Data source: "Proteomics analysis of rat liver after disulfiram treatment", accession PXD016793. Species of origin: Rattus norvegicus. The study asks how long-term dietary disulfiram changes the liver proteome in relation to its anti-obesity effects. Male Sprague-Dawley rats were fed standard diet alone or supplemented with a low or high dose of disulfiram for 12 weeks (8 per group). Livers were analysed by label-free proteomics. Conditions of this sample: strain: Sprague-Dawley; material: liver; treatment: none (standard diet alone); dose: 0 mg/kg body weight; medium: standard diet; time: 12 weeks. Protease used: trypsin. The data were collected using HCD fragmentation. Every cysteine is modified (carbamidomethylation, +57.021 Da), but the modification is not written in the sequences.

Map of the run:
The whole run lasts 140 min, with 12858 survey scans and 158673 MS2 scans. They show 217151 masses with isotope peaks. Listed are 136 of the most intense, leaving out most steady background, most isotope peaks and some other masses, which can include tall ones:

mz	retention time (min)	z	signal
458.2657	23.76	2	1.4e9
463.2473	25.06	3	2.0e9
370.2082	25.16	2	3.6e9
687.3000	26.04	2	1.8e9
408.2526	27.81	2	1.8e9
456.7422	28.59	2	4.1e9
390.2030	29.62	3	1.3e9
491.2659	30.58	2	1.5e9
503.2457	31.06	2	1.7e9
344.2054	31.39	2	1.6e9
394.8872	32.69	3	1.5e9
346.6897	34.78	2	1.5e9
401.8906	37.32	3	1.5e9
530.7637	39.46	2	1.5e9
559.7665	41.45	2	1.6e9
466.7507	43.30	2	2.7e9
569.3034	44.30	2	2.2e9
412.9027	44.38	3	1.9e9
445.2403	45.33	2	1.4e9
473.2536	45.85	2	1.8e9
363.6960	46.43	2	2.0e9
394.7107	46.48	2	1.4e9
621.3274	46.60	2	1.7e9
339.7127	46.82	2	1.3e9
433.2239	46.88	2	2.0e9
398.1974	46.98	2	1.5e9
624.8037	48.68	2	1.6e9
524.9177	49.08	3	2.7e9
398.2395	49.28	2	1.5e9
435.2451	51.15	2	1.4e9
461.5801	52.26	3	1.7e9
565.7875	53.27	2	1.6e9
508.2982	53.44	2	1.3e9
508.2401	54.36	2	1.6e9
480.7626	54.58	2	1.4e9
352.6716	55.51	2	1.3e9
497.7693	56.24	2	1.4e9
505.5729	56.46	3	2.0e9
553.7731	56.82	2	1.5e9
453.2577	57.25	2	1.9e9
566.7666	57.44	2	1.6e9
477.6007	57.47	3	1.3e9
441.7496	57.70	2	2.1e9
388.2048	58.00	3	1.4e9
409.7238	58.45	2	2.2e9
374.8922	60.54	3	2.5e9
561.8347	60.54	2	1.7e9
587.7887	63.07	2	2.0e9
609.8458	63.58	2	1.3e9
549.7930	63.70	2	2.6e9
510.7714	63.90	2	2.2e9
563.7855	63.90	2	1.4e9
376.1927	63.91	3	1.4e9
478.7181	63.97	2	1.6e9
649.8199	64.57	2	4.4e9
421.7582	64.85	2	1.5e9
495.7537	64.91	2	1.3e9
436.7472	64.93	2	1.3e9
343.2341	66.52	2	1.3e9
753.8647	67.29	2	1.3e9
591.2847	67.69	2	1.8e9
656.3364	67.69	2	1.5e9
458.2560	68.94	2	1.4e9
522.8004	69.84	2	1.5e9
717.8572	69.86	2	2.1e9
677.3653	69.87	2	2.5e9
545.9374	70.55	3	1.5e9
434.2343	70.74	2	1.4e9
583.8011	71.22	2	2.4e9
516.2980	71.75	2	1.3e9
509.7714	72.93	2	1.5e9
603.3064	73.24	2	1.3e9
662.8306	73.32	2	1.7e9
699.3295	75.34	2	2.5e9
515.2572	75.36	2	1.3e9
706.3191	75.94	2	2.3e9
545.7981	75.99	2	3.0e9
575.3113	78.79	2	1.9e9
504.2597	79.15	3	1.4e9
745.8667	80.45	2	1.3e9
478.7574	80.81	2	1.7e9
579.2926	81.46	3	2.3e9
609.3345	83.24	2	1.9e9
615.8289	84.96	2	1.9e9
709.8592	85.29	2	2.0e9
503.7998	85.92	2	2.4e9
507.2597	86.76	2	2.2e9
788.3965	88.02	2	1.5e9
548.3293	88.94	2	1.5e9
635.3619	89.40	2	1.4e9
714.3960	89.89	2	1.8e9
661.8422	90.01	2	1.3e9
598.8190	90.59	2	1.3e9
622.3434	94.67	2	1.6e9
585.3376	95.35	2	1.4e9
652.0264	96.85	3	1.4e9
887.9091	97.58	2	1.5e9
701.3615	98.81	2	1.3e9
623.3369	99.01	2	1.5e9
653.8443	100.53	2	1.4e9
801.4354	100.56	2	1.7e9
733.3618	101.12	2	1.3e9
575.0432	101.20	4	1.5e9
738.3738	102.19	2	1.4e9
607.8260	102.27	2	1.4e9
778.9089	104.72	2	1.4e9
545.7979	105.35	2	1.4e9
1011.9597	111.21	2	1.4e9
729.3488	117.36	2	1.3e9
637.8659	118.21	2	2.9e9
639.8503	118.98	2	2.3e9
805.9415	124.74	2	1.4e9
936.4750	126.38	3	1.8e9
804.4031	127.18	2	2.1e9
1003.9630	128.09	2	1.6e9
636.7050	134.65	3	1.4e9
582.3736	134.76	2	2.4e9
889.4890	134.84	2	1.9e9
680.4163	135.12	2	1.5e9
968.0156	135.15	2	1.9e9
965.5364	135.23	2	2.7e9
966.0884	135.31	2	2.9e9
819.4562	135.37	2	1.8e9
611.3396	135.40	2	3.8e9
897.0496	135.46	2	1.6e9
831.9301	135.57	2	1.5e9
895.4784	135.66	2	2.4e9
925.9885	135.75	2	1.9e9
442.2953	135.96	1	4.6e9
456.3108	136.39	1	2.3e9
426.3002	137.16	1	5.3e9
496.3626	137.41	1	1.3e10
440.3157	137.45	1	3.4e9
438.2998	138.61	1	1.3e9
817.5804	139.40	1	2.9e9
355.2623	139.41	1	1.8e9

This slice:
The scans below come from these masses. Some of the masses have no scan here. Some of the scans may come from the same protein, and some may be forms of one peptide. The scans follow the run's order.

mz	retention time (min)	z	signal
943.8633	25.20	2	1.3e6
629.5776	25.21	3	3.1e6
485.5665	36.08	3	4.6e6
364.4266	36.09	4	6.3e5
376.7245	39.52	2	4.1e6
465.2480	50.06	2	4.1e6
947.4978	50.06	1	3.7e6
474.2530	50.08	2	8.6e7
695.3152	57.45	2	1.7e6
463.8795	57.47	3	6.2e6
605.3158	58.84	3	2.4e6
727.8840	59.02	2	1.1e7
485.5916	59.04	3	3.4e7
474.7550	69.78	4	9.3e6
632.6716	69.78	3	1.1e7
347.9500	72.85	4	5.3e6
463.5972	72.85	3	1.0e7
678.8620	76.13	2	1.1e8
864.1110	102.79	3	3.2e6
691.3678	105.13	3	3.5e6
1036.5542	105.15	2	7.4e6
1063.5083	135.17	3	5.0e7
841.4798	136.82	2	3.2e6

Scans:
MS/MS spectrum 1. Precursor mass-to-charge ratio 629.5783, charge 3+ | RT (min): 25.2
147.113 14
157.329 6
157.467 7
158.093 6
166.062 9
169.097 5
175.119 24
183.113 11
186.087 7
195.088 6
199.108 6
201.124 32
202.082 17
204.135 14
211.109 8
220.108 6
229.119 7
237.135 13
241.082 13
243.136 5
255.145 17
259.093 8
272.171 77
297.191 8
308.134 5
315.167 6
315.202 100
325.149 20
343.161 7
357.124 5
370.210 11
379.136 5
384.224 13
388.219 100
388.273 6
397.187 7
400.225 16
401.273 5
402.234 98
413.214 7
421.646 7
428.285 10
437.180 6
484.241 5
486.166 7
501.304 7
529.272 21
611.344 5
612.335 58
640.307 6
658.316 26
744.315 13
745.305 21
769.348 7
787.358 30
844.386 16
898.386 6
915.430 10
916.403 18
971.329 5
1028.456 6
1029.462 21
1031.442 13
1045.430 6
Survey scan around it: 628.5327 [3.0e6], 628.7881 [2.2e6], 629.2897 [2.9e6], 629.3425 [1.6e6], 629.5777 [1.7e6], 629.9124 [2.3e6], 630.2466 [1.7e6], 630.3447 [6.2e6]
Assignment: VHGHS(ph)DEEEEEEQPR (95%)
Labelled peaks:
158.093 → y1-NH3
175.119 → y1
237.135 → b2
255.145 → y2-NH3
272.171 → y2
308.134 → b6-H3PO4 2+
357.124 → b6 2+
421.646 → b7 2+
437.180 → b8-H3PO4 2+
486.166 → b8 2+
529.272 → y4
640.307 → y5-H2O
658.316 → y5
769.348 → y6-H2O
787.358 → y6
898.386 → y7-H2O
916.403 → y7
971.329 → b8

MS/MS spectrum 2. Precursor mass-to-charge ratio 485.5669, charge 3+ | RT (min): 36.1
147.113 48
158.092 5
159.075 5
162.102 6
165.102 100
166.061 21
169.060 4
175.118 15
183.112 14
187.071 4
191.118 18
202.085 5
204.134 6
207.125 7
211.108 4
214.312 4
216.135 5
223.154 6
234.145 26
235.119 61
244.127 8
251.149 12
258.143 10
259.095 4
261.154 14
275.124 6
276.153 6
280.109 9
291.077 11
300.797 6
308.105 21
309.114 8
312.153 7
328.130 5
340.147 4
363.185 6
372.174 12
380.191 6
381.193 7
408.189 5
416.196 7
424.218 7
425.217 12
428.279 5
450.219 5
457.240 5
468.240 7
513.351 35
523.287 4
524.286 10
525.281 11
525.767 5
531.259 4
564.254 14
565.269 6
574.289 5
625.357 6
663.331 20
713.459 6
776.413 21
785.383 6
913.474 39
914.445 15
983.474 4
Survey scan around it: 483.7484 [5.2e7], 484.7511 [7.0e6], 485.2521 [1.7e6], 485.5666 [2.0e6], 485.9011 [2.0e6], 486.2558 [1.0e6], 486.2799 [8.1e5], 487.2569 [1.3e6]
Assignment: FCPHHLVNSESK (99%)
Labelled peaks:
147.113 → y1
216.135 → y2-H2O
234.145 → y2
280.109 → a2
308.105 → b2
340.147 → b5 2+
363.185 → y3
380.191 → y7-NH3 2+
450.219 → y4
457.240 → y8 2+
525.767 → y9 2+
564.254 → y5
574.289 → y10 2+
663.331 → y6
776.413 → y7
913.474 → y8

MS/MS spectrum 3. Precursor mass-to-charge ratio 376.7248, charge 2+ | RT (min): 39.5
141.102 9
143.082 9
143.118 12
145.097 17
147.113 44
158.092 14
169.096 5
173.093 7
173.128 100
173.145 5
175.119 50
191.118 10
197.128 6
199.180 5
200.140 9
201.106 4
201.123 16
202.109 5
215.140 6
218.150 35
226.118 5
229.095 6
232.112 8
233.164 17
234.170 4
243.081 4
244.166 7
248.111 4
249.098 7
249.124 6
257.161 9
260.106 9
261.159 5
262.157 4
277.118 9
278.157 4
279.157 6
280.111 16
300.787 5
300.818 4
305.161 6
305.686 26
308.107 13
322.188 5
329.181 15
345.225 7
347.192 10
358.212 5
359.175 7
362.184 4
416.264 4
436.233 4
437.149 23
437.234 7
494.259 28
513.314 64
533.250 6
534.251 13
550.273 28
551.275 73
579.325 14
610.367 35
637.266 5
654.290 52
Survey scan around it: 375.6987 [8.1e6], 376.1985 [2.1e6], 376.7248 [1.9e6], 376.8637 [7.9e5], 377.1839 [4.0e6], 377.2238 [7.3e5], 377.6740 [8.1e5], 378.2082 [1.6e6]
Assignment: AAPPQLR (85%)
Labelled peaks:
143.082 → b2
158.092 → y1-NH3
175.119 → y1
257.161 → y4 2+
305.686 → y5 2+
416.264 → y3
513.314 → y4
610.367 → y5

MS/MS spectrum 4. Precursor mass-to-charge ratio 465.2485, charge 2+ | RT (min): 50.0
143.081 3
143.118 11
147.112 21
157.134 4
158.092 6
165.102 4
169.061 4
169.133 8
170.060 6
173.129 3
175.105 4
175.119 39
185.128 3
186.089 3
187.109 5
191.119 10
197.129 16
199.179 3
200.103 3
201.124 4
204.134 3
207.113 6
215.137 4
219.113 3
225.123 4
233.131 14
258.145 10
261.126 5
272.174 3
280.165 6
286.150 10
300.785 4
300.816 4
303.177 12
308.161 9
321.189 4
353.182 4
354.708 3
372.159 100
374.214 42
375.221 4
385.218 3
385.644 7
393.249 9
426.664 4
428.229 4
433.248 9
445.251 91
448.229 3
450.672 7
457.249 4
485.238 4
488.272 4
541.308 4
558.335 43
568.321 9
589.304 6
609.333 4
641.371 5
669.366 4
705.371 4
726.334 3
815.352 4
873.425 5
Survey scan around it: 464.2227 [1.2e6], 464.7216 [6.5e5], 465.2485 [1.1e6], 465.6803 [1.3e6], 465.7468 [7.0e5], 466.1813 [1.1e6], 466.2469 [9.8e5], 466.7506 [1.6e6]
Assignment: (pyro)-EIM(ox)IAAQR (75%)
Labelled peaks:
143.081 → int(AA)
157.134 → int(IA-CO)
158.092 → y1-NH3
175.119 → y1
185.128 → int(IA)
197.129 → a2
200.103 → int(AQ)
207.113 → b2-H2O
225.123 → b2
233.131 → int(IM(ox)-CO)
261.126 → int(IM(ox))
286.150 → y2-NH3
303.177 → y2
308.161 → b3-CH4SO
372.159 → b3
374.214 → y3
428.229 → y4-NH3
433.248 → prec-CH4SO 2+
445.251 → y4
457.249 → a4
485.238 → b4
541.308 → y5-NH3
558.335 → y5
641.371 → y6-CH4SO
705.371 → y6

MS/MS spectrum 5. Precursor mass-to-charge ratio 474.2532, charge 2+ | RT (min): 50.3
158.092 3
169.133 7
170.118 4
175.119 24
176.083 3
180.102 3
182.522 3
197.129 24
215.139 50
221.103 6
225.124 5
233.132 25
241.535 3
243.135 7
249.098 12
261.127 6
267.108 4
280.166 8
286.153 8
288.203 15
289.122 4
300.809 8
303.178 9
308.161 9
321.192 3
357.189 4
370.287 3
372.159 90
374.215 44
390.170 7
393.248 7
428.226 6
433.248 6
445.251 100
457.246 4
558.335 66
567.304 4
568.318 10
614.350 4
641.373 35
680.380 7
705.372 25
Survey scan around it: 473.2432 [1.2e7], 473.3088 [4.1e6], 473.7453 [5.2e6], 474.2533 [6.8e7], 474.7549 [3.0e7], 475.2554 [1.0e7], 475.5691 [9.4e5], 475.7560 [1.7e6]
Assignment: EIM(ox)IAAQR (99%)
Labelled peaks:
158.092 → y1-NH3
175.119 → y1
215.139 → a2
225.124 → b2-H2O
233.132 → int(IM(ox)-CO)
243.135 → b2
261.127 → int(IM(ox))
286.153 → y2-NH3
303.178 → y2
357.189 → y3-NH3
372.159 → b3-H2O
374.215 → y3
390.170 → b3
428.226 → y4-NH3
445.251 → y4
558.335 → y5
641.373 → y6-CH4SO
705.372 → y6

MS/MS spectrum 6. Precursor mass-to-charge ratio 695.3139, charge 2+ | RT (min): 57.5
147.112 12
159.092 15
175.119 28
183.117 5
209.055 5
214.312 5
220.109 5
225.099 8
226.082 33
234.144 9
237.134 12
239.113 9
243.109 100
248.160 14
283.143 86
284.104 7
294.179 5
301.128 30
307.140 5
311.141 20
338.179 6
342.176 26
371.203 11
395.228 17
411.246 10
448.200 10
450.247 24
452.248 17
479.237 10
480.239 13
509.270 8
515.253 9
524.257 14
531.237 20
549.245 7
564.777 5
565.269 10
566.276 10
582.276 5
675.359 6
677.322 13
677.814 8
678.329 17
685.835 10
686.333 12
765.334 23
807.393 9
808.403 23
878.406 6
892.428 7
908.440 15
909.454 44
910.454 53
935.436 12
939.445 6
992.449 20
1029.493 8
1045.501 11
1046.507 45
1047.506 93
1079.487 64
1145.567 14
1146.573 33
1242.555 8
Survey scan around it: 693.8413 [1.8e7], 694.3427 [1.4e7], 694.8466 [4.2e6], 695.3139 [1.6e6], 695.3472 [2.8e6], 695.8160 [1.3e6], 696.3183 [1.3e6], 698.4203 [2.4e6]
Assignment: FYSGGLAYCHSK (99%)
Labelled peaks:
147.112 → y1
234.144 → y2
283.143 → a2
311.141 → b2
371.203 → y3
531.237 → y4
678.329 → b7-H2O
765.334 → y6
878.406 → y7
935.436 → y8
992.449 → y9
1079.487 → y10
1242.555 → y11
Likely co-fragmented peptide: NQVHTLEDFQR, charge 2, m/z 693.84; its peaks: y1 175.119, b2 243.109, b3 342.176, y3 450.247, b4 479.237, y4 565.269, y6 807.393, y7 908.440, y8 1045.501

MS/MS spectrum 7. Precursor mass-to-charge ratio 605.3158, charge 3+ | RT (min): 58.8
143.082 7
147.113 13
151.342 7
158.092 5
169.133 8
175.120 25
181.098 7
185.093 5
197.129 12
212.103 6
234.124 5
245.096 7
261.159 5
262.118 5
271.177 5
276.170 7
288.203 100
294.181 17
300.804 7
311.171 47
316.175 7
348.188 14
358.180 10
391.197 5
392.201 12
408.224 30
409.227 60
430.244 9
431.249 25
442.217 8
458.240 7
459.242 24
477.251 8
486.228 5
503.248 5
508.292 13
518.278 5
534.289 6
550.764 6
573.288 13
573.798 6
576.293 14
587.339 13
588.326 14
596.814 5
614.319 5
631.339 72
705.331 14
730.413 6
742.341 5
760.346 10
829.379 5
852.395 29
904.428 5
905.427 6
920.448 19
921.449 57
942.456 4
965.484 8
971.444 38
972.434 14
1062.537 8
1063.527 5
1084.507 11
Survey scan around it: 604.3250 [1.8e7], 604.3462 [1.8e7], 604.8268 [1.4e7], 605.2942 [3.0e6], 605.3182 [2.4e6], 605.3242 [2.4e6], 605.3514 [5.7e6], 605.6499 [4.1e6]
Assignment: AASGTKEDPNLVPSVSNK (99%)
Labelled peaks:
143.082 → b2
147.113 → y1
212.103 → b3-H2O
261.159 → y2
316.175 → y6 2+
348.188 → y3
486.228 → b10 2+
534.289 → y5
614.319 → y6-NH3
631.339 → y6
730.413 → y7
742.341 → b8-H2O
760.346 → b8
971.444 → b10

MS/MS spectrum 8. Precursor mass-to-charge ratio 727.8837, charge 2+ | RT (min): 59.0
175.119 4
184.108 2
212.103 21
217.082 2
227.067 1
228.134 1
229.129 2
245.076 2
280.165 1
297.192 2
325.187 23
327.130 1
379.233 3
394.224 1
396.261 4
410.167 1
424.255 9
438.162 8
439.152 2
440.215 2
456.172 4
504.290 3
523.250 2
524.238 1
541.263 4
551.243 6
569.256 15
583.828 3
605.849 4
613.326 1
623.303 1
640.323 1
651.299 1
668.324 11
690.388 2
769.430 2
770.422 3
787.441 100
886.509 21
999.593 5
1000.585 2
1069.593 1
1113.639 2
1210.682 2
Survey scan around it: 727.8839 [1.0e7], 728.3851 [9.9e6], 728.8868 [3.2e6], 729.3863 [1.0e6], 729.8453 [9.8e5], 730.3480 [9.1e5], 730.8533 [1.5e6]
Assignment: EDPNLVPSVSNKR (99%)
Labelled peaks:
175.119 → y1
184.108 → int(PN-CO)
212.103 → int(PN)
217.082 → a2
227.067 → b2-H2O
228.134 → int(NL)
245.076 → b2
325.187 → int(PNL)
327.130 → int(DPN)
394.224 → y7 2+
424.255 → int(PNLV)
438.162 → b4-H2O
440.215 → int(DPNL)
456.172 → b4
504.290 → y4
541.263 → a5
551.243 → b5-H2O
569.256 → b5
605.849 → y11 2+
613.326 → int(PSVSNK)
651.299 → b6-NH3
668.324 → b6
690.388 → y6
769.430 → y7-H2O
770.422 → y7-NH3
787.441 → y7
886.509 → y8
999.593 → y9
1113.639 → y10
1210.682 → y11

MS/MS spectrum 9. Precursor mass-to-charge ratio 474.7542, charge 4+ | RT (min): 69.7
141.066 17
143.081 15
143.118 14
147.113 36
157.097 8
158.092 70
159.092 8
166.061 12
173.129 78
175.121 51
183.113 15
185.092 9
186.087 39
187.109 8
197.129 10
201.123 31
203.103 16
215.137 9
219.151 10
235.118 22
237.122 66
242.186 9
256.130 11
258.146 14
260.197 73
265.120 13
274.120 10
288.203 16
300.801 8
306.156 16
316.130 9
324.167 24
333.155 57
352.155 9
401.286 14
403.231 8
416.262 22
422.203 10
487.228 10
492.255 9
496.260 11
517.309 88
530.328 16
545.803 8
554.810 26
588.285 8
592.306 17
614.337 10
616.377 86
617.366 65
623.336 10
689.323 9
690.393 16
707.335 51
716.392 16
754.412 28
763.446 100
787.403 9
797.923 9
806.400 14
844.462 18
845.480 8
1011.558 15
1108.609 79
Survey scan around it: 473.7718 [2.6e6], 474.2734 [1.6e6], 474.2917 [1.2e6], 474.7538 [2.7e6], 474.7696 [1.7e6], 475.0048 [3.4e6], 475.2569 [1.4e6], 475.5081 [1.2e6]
Assignment: VTTYSVHPGTVHSELIR (99%)
Labelled peaks:
158.092 → y1-NH3
173.129 → a2
175.121 → y1
183.113 → b2-H2O
201.123 → b2
256.130 → int(PGT)
258.146 → int(GTV)
288.203 → y2
306.156 → int(SVH-H2O)
324.167 → int(SVH)
401.286 → y3
487.228 → int(YSVH)
492.255 → int(PGTVH)
530.328 → y4
545.803 → y10-H2O 2+
554.810 → y10 2+
614.337 → y11-H2O 2+
617.366 → y5
623.336 → y11 2+
716.392 → y13 2+
754.412 → y6
797.923 → y14 2+
1011.558 → y9
1108.609 → y10

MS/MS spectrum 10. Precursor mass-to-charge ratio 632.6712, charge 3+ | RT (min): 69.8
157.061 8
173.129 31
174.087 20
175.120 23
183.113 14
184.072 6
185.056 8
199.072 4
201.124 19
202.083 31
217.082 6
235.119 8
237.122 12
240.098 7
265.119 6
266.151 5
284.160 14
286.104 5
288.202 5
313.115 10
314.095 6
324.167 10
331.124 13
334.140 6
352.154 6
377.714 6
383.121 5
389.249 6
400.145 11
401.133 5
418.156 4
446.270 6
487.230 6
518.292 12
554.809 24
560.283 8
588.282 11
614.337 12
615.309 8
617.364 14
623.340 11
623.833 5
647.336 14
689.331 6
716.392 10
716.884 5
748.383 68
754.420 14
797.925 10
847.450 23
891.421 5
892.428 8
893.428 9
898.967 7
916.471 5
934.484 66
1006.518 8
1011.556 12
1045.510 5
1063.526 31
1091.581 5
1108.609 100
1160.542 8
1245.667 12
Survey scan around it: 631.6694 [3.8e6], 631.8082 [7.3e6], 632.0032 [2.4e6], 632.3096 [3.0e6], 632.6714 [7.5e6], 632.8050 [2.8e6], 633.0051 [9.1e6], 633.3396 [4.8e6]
Same neutral mass as scan 9, at another charge and at about the same time. Shared peaks include that scan's y5, y6, y9, y10, y10 2+, y11 2+, y13 2+ and y14 2+.
Assignment: VTTYSVHPGTVHSELIR (99%)
Labelled peaks:
173.129 → a2
175.120 → y1
183.113 → b2-H2O
201.124 → b2
284.160 → b3-H2O
288.202 → y2
324.167 → int(SVH)
377.714 → y6 2+
487.230 → int(YSVH)
554.809 → y10 2+
614.337 → y11-H2O 2+
617.364 → y5
623.340 → y11 2+
716.392 → y13 2+
754.420 → y6
797.925 → y14 2+
898.967 → y16 2+
1011.556 → y9
1091.581 → y10-NH3
1108.609 → y10
1245.667 → y11

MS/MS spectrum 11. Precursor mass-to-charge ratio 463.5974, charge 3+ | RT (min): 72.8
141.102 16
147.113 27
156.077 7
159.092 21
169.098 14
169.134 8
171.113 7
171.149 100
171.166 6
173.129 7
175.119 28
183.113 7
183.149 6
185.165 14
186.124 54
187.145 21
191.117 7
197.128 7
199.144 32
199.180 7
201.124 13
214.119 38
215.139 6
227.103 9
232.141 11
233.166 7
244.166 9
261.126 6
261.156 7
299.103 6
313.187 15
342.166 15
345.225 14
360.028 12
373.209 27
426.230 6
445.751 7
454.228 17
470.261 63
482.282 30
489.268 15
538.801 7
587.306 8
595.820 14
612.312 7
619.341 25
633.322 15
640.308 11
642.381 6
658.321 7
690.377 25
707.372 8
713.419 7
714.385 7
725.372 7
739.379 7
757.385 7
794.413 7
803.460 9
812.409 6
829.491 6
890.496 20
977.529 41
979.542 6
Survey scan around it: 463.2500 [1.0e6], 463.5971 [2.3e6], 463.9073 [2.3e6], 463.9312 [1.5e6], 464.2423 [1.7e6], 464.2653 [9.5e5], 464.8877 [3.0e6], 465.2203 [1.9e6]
Assignment: VVNVSSLAHHLGR (99%)
Labelled peaks:
171.113 → int(LG)
171.149 → a2
173.129 → int(SL-CO)
175.119 → y1
183.113 → int(SL-H2O)
186.124 → int(VN-CO)
199.144 → b2
201.124 → int(SL)
214.119 → int(VN)
232.141 → y2
313.187 → b3
345.225 → y3
445.751 → y8 2+
482.282 → y4
489.268 → y9 2+
538.801 → y10 2+
587.306 → y11-NH3 2+
595.820 → y11 2+
619.341 → y5
690.377 → y6
803.460 → y7
890.496 → y8
977.529 → y9

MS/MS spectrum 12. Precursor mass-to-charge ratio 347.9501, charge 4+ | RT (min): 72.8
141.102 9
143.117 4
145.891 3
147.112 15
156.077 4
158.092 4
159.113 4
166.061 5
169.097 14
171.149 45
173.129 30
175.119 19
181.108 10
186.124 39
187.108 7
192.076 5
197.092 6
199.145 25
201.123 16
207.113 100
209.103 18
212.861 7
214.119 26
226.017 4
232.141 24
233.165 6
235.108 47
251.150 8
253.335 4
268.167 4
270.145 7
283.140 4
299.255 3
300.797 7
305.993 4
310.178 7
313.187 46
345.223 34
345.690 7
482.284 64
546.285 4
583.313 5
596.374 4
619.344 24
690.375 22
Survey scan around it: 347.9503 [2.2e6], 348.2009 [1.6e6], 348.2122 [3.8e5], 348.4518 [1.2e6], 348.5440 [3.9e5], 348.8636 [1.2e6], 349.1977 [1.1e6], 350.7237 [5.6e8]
The same neutral mass as scan 11, at another charge and at about the same time. Recurring here: scan 11's b2, b3, y1, y2, y3, y4, y5 and y6.
Assignment: VVNVSSLAHHLGR (99%)
Labelled peaks:
158.092 → y1-NH3
159.113 → int(VS-CO)
169.097 → int(VS-H2O)
171.149 → a2
173.129 → int(SL-CO)
175.119 → y1
181.108 → int(AH-CO)
186.124 → int(VN-CO)
187.108 → int(VS)
199.145 → b2
201.123 → int(SL)
209.103 → int(AH)
214.119 → int(VN)
232.141 → y2
251.150 → int(HL)
310.178 → y5 2+
313.187 → b3
345.223 → y3
345.690 → y6 2+
482.284 → y4
619.344 → y5
690.375 → y6

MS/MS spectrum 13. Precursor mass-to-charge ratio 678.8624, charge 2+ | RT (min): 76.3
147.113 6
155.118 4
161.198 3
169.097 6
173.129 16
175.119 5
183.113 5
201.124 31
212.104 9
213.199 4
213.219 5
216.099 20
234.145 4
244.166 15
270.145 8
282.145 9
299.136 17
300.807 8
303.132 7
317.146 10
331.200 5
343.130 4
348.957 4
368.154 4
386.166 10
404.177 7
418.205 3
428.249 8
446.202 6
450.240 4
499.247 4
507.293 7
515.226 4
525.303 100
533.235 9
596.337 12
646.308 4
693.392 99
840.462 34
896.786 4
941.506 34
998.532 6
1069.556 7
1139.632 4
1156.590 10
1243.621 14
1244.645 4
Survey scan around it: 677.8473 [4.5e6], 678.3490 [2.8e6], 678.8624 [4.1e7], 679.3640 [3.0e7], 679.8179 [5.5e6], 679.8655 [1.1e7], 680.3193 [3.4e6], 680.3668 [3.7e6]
Assignment: ISSQTFPAPPSPK (99%)
Labelled peaks:
147.113 → y1
169.097 → int(PA)
173.129 → a2
183.113 → b2-H2O
201.124 → b2
216.099 → int(SQ)
244.166 → y2
270.145 → b3-H2O
282.145 → int(PPS)
299.136 → int(SQT-H2O)
303.132 → int(SSQ)
317.146 → int(SQT)
331.200 → y3
404.177 → int(SSQT)
428.249 → y4
499.247 → b5-H2O
507.293 → y5-H2O
525.303 → y5
596.337 → y6
646.308 → b6-H2O
693.392 → y7
840.462 → y8
941.506 → y9
1069.556 → y10
1156.590 → y11
1243.621 → y12

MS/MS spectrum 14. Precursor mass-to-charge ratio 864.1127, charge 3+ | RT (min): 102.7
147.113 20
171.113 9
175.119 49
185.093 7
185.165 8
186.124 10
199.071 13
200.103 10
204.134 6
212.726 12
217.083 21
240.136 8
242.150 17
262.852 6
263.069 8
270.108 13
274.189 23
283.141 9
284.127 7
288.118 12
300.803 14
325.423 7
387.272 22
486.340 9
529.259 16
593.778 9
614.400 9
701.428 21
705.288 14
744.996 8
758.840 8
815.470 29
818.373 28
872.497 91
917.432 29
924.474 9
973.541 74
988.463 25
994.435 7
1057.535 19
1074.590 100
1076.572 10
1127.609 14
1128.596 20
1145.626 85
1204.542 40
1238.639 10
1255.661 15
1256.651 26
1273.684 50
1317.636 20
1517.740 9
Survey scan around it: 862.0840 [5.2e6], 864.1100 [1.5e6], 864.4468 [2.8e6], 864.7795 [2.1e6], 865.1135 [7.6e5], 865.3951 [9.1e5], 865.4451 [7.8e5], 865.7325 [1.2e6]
Assignment: DM(ox)QKGELVASEIQATTGNSQVLVR (99%)
Labelled peaks:
171.113 → int(VA)
175.119 → y1
186.124 → int(KG)
199.071 → b2-CH4SO
200.103 → int(QA)
217.083 → int(SE)
242.150 → int(IQ)
263.069 → b2
270.108 → int(ASE-H2O)
274.189 → y2
288.118 → int(ASE)
387.272 → y3
486.340 → y4
529.259 → b10-H2O 2+
593.778 → b11-H2O 2+
614.400 → y5
701.428 → y6
705.288 → b6
815.470 → y7
818.373 → b7
872.497 → y8
917.432 → b8
924.474 → b9-CH4SO
973.541 → y9
988.463 → b9
1074.590 → y10
1127.609 → y11-H2O
1128.596 → y11-NH3
1145.626 → y11
1204.542 → b11
1255.661 → y12-H2O
1256.651 → y12-NH3
1273.684 → y12
1317.636 → b12

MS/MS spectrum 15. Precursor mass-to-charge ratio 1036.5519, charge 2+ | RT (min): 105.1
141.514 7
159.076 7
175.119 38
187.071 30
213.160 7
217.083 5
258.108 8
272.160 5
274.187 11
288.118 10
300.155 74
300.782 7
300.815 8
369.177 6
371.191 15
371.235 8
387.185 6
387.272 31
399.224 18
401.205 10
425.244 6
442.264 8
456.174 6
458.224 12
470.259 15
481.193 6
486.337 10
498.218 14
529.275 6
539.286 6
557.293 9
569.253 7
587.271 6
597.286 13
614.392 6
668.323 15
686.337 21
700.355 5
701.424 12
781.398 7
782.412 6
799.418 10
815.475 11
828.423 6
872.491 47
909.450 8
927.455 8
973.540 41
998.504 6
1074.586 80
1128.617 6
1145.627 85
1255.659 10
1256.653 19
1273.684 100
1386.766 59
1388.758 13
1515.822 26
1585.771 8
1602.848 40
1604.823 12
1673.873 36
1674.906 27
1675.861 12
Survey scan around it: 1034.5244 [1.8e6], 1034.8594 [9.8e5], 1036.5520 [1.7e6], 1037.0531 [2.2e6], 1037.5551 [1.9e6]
Compared with scan 14, this peptide measures about 518.23 Da lighter. Recurring here: that scan's y5, y6, y7, y8, y9, y10, y11 and y12. Moved by the same mass: scan 14's b7 to 300.155 (b3 here), b12 to 799.418 (b8 here).
Assignment: GELVASEIQATTGNSQVLVR (99%)
Labelled peaks:
159.076 → a2
175.119 → y1
187.071 → b2
213.160 → int(LV)
217.083 → int(SE)
272.160 → a3
274.187 → y2
288.118 → int(ASE)
300.155 → b3
371.191 → int(EIQ)
387.185 → int(VASE)
387.272 → y3
399.224 → b4
401.205 → int(ASEI)
442.264 → a5
458.224 → int(SEIQ)
470.259 → b5
486.337 → y4
539.286 → b6-H2O
557.293 → b6
614.392 → y5
668.323 → b7-H2O
686.337 → b7
701.424 → y6
781.398 → b8-H2O
799.418 → b8
815.475 → y7
872.491 → y8
973.540 → y9
998.504 → b10
1074.586 → y10
1128.617 → y11-NH3
1145.627 → y11
1255.659 → y12-H2O
1256.653 → y12-NH3
1273.684 → y12
1386.766 → y13
1515.822 → y14
1602.848 → y15
1673.873 → y16

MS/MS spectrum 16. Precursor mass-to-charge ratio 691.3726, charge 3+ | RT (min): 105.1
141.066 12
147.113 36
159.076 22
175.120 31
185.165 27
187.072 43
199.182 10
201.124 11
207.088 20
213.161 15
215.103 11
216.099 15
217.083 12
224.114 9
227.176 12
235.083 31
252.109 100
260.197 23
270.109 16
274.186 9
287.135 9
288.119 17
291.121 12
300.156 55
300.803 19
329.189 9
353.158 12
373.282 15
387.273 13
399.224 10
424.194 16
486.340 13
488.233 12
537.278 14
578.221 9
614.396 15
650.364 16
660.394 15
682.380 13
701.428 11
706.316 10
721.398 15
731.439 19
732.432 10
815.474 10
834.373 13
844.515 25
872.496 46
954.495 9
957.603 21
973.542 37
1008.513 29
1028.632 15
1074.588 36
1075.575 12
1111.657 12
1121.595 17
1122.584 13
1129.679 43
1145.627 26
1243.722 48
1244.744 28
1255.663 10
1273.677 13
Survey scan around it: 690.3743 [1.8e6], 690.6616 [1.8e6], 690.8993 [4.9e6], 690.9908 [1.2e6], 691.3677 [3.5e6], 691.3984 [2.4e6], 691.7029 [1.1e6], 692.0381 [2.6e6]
Same neutral mass as scan 15, in a different charge state and at about the same time. The peaks in common include that scan's y5, y6, y7, y8, y9, y10, y11 and y12.
Assignment: GELVASEIQATTGNSQVLVR (99%)
Labelled peaks:
159.076 → a2
175.120 → y1
187.072 → b2
270.109 → int(ASE-H2O)
274.186 → y2
288.119 → int(ASE)
300.156 → b3
387.273 → y3
399.224 → b4
486.340 → y4
614.396 → y5
701.428 → y6
815.474 → y7
872.496 → y8
973.542 → y9
1074.588 → y10
1145.627 → y11
1255.663 → y12-H2O
1273.677 → y12
Likely co-fragmented peptide: HNTALLAATDLLK, charge 2, m/z 690.90; its peaks: y1 147.113, b2 252.109, y2 260.197, b3 353.158, y3 373.282, b4 424.194, b5 537.278, b6 650.364, y6 660.394, b7 721.398, y8 844.515, y9 957.603, b10 1008.513, y10 1028.632, b11 1121.595, y11 1129.679, y12 1243.722

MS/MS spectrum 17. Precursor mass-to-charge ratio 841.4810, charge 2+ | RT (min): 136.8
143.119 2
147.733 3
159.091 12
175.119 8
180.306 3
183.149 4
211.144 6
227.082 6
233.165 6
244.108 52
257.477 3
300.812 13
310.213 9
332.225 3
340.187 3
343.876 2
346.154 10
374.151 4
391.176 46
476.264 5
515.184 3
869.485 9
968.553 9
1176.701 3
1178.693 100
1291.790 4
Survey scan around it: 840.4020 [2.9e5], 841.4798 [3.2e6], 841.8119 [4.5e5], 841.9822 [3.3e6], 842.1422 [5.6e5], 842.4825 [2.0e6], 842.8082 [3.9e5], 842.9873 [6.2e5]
Assignment: WGFIPLVIYLGFTR (90%)
Labelled peaks:
159.091 → W immonium
175.119 → y1
183.149 → int(IP-CO)
211.144 → int(IP)
244.108 → b2
310.213 → int(PLV)
391.176 → b3
476.264 → y8-NH3 2+
869.485 → y7
968.553 → y8
1178.693 → y10

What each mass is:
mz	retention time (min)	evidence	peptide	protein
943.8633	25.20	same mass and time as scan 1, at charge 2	VHGHS(ph)DEEEEEEQPR	Dcaf8
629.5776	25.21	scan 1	VHGHS(ph)DEEEEEEQPR	Dcaf8
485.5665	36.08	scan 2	FCPHHLVNSESK	Dcaf8
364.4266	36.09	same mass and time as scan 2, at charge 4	FCPHHLVNSESK	Dcaf8
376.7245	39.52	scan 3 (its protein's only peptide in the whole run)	AAPPQLR	Pxmp4 (rests on one peptide)
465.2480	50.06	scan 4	(pyro)-EIM(ox)IAAQR (uncertain)	Cox5b, if the peptide is right
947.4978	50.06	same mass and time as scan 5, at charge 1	EIM(ox)IAAQR	Cox5b
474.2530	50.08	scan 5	EIM(ox)IAAQR	Cox5b
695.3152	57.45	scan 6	FYSGGLAYCHSK	Rdh11
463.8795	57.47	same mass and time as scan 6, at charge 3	FYSGGLAYCHSK	Rdh11
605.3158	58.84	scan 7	AASGTKEDPNLVPSVSNK	Cox5b
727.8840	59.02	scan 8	EDPNLVPSVSNKR	Cox5b
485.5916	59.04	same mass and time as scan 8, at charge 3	EDPNLVPSVSNKR	Cox5b
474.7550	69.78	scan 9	VTTYSVHPGTVHSELIR	Rdh11
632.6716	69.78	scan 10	VTTYSVHPGTVHSELIR	Rdh11
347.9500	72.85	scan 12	VVNVSSLAHHLGR	Rdh11
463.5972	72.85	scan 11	VVNVSSLAHHLGR	Rdh11
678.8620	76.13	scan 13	ISSQTFPAPPSPK	Mt-atp8
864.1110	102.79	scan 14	DM(ox)QKGELVASEIQATTGNSQVLVR	Rdh11
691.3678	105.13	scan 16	GELVASEIQATTGNSQVLVR	Rdh11
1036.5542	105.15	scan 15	GELVASEIQATTGNSQVLVR	Rdh11
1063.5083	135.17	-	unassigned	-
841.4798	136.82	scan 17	WGFIPLVIYLGFTR	Tomm7

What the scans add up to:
- Scans 1 and 2: 2 peptides of DDB1- and CUL4-associated factor 8 (Dcaf8, Q5U2M6). These scans cover residues 95-109 and 370-381 of its 591 residues.
- Scans 5, 7 and 8: 3 peptides of Cytochrome c oxidase subunit 5B, mitochondrial (Cox5b, P12075). These scans cover residues 50-57 and 69-87 of its 129 residues. Scan 4 may belong here too.
- Scans 6, 9, 10, 11, 12, 14, 15 and 16: 5 peptides of NADP-retinol dehydrogenase (Rdh11, Q6TUD3). These scans cover residues 155-178, 253-265, 276-287 and 306-322 of its 407 residues.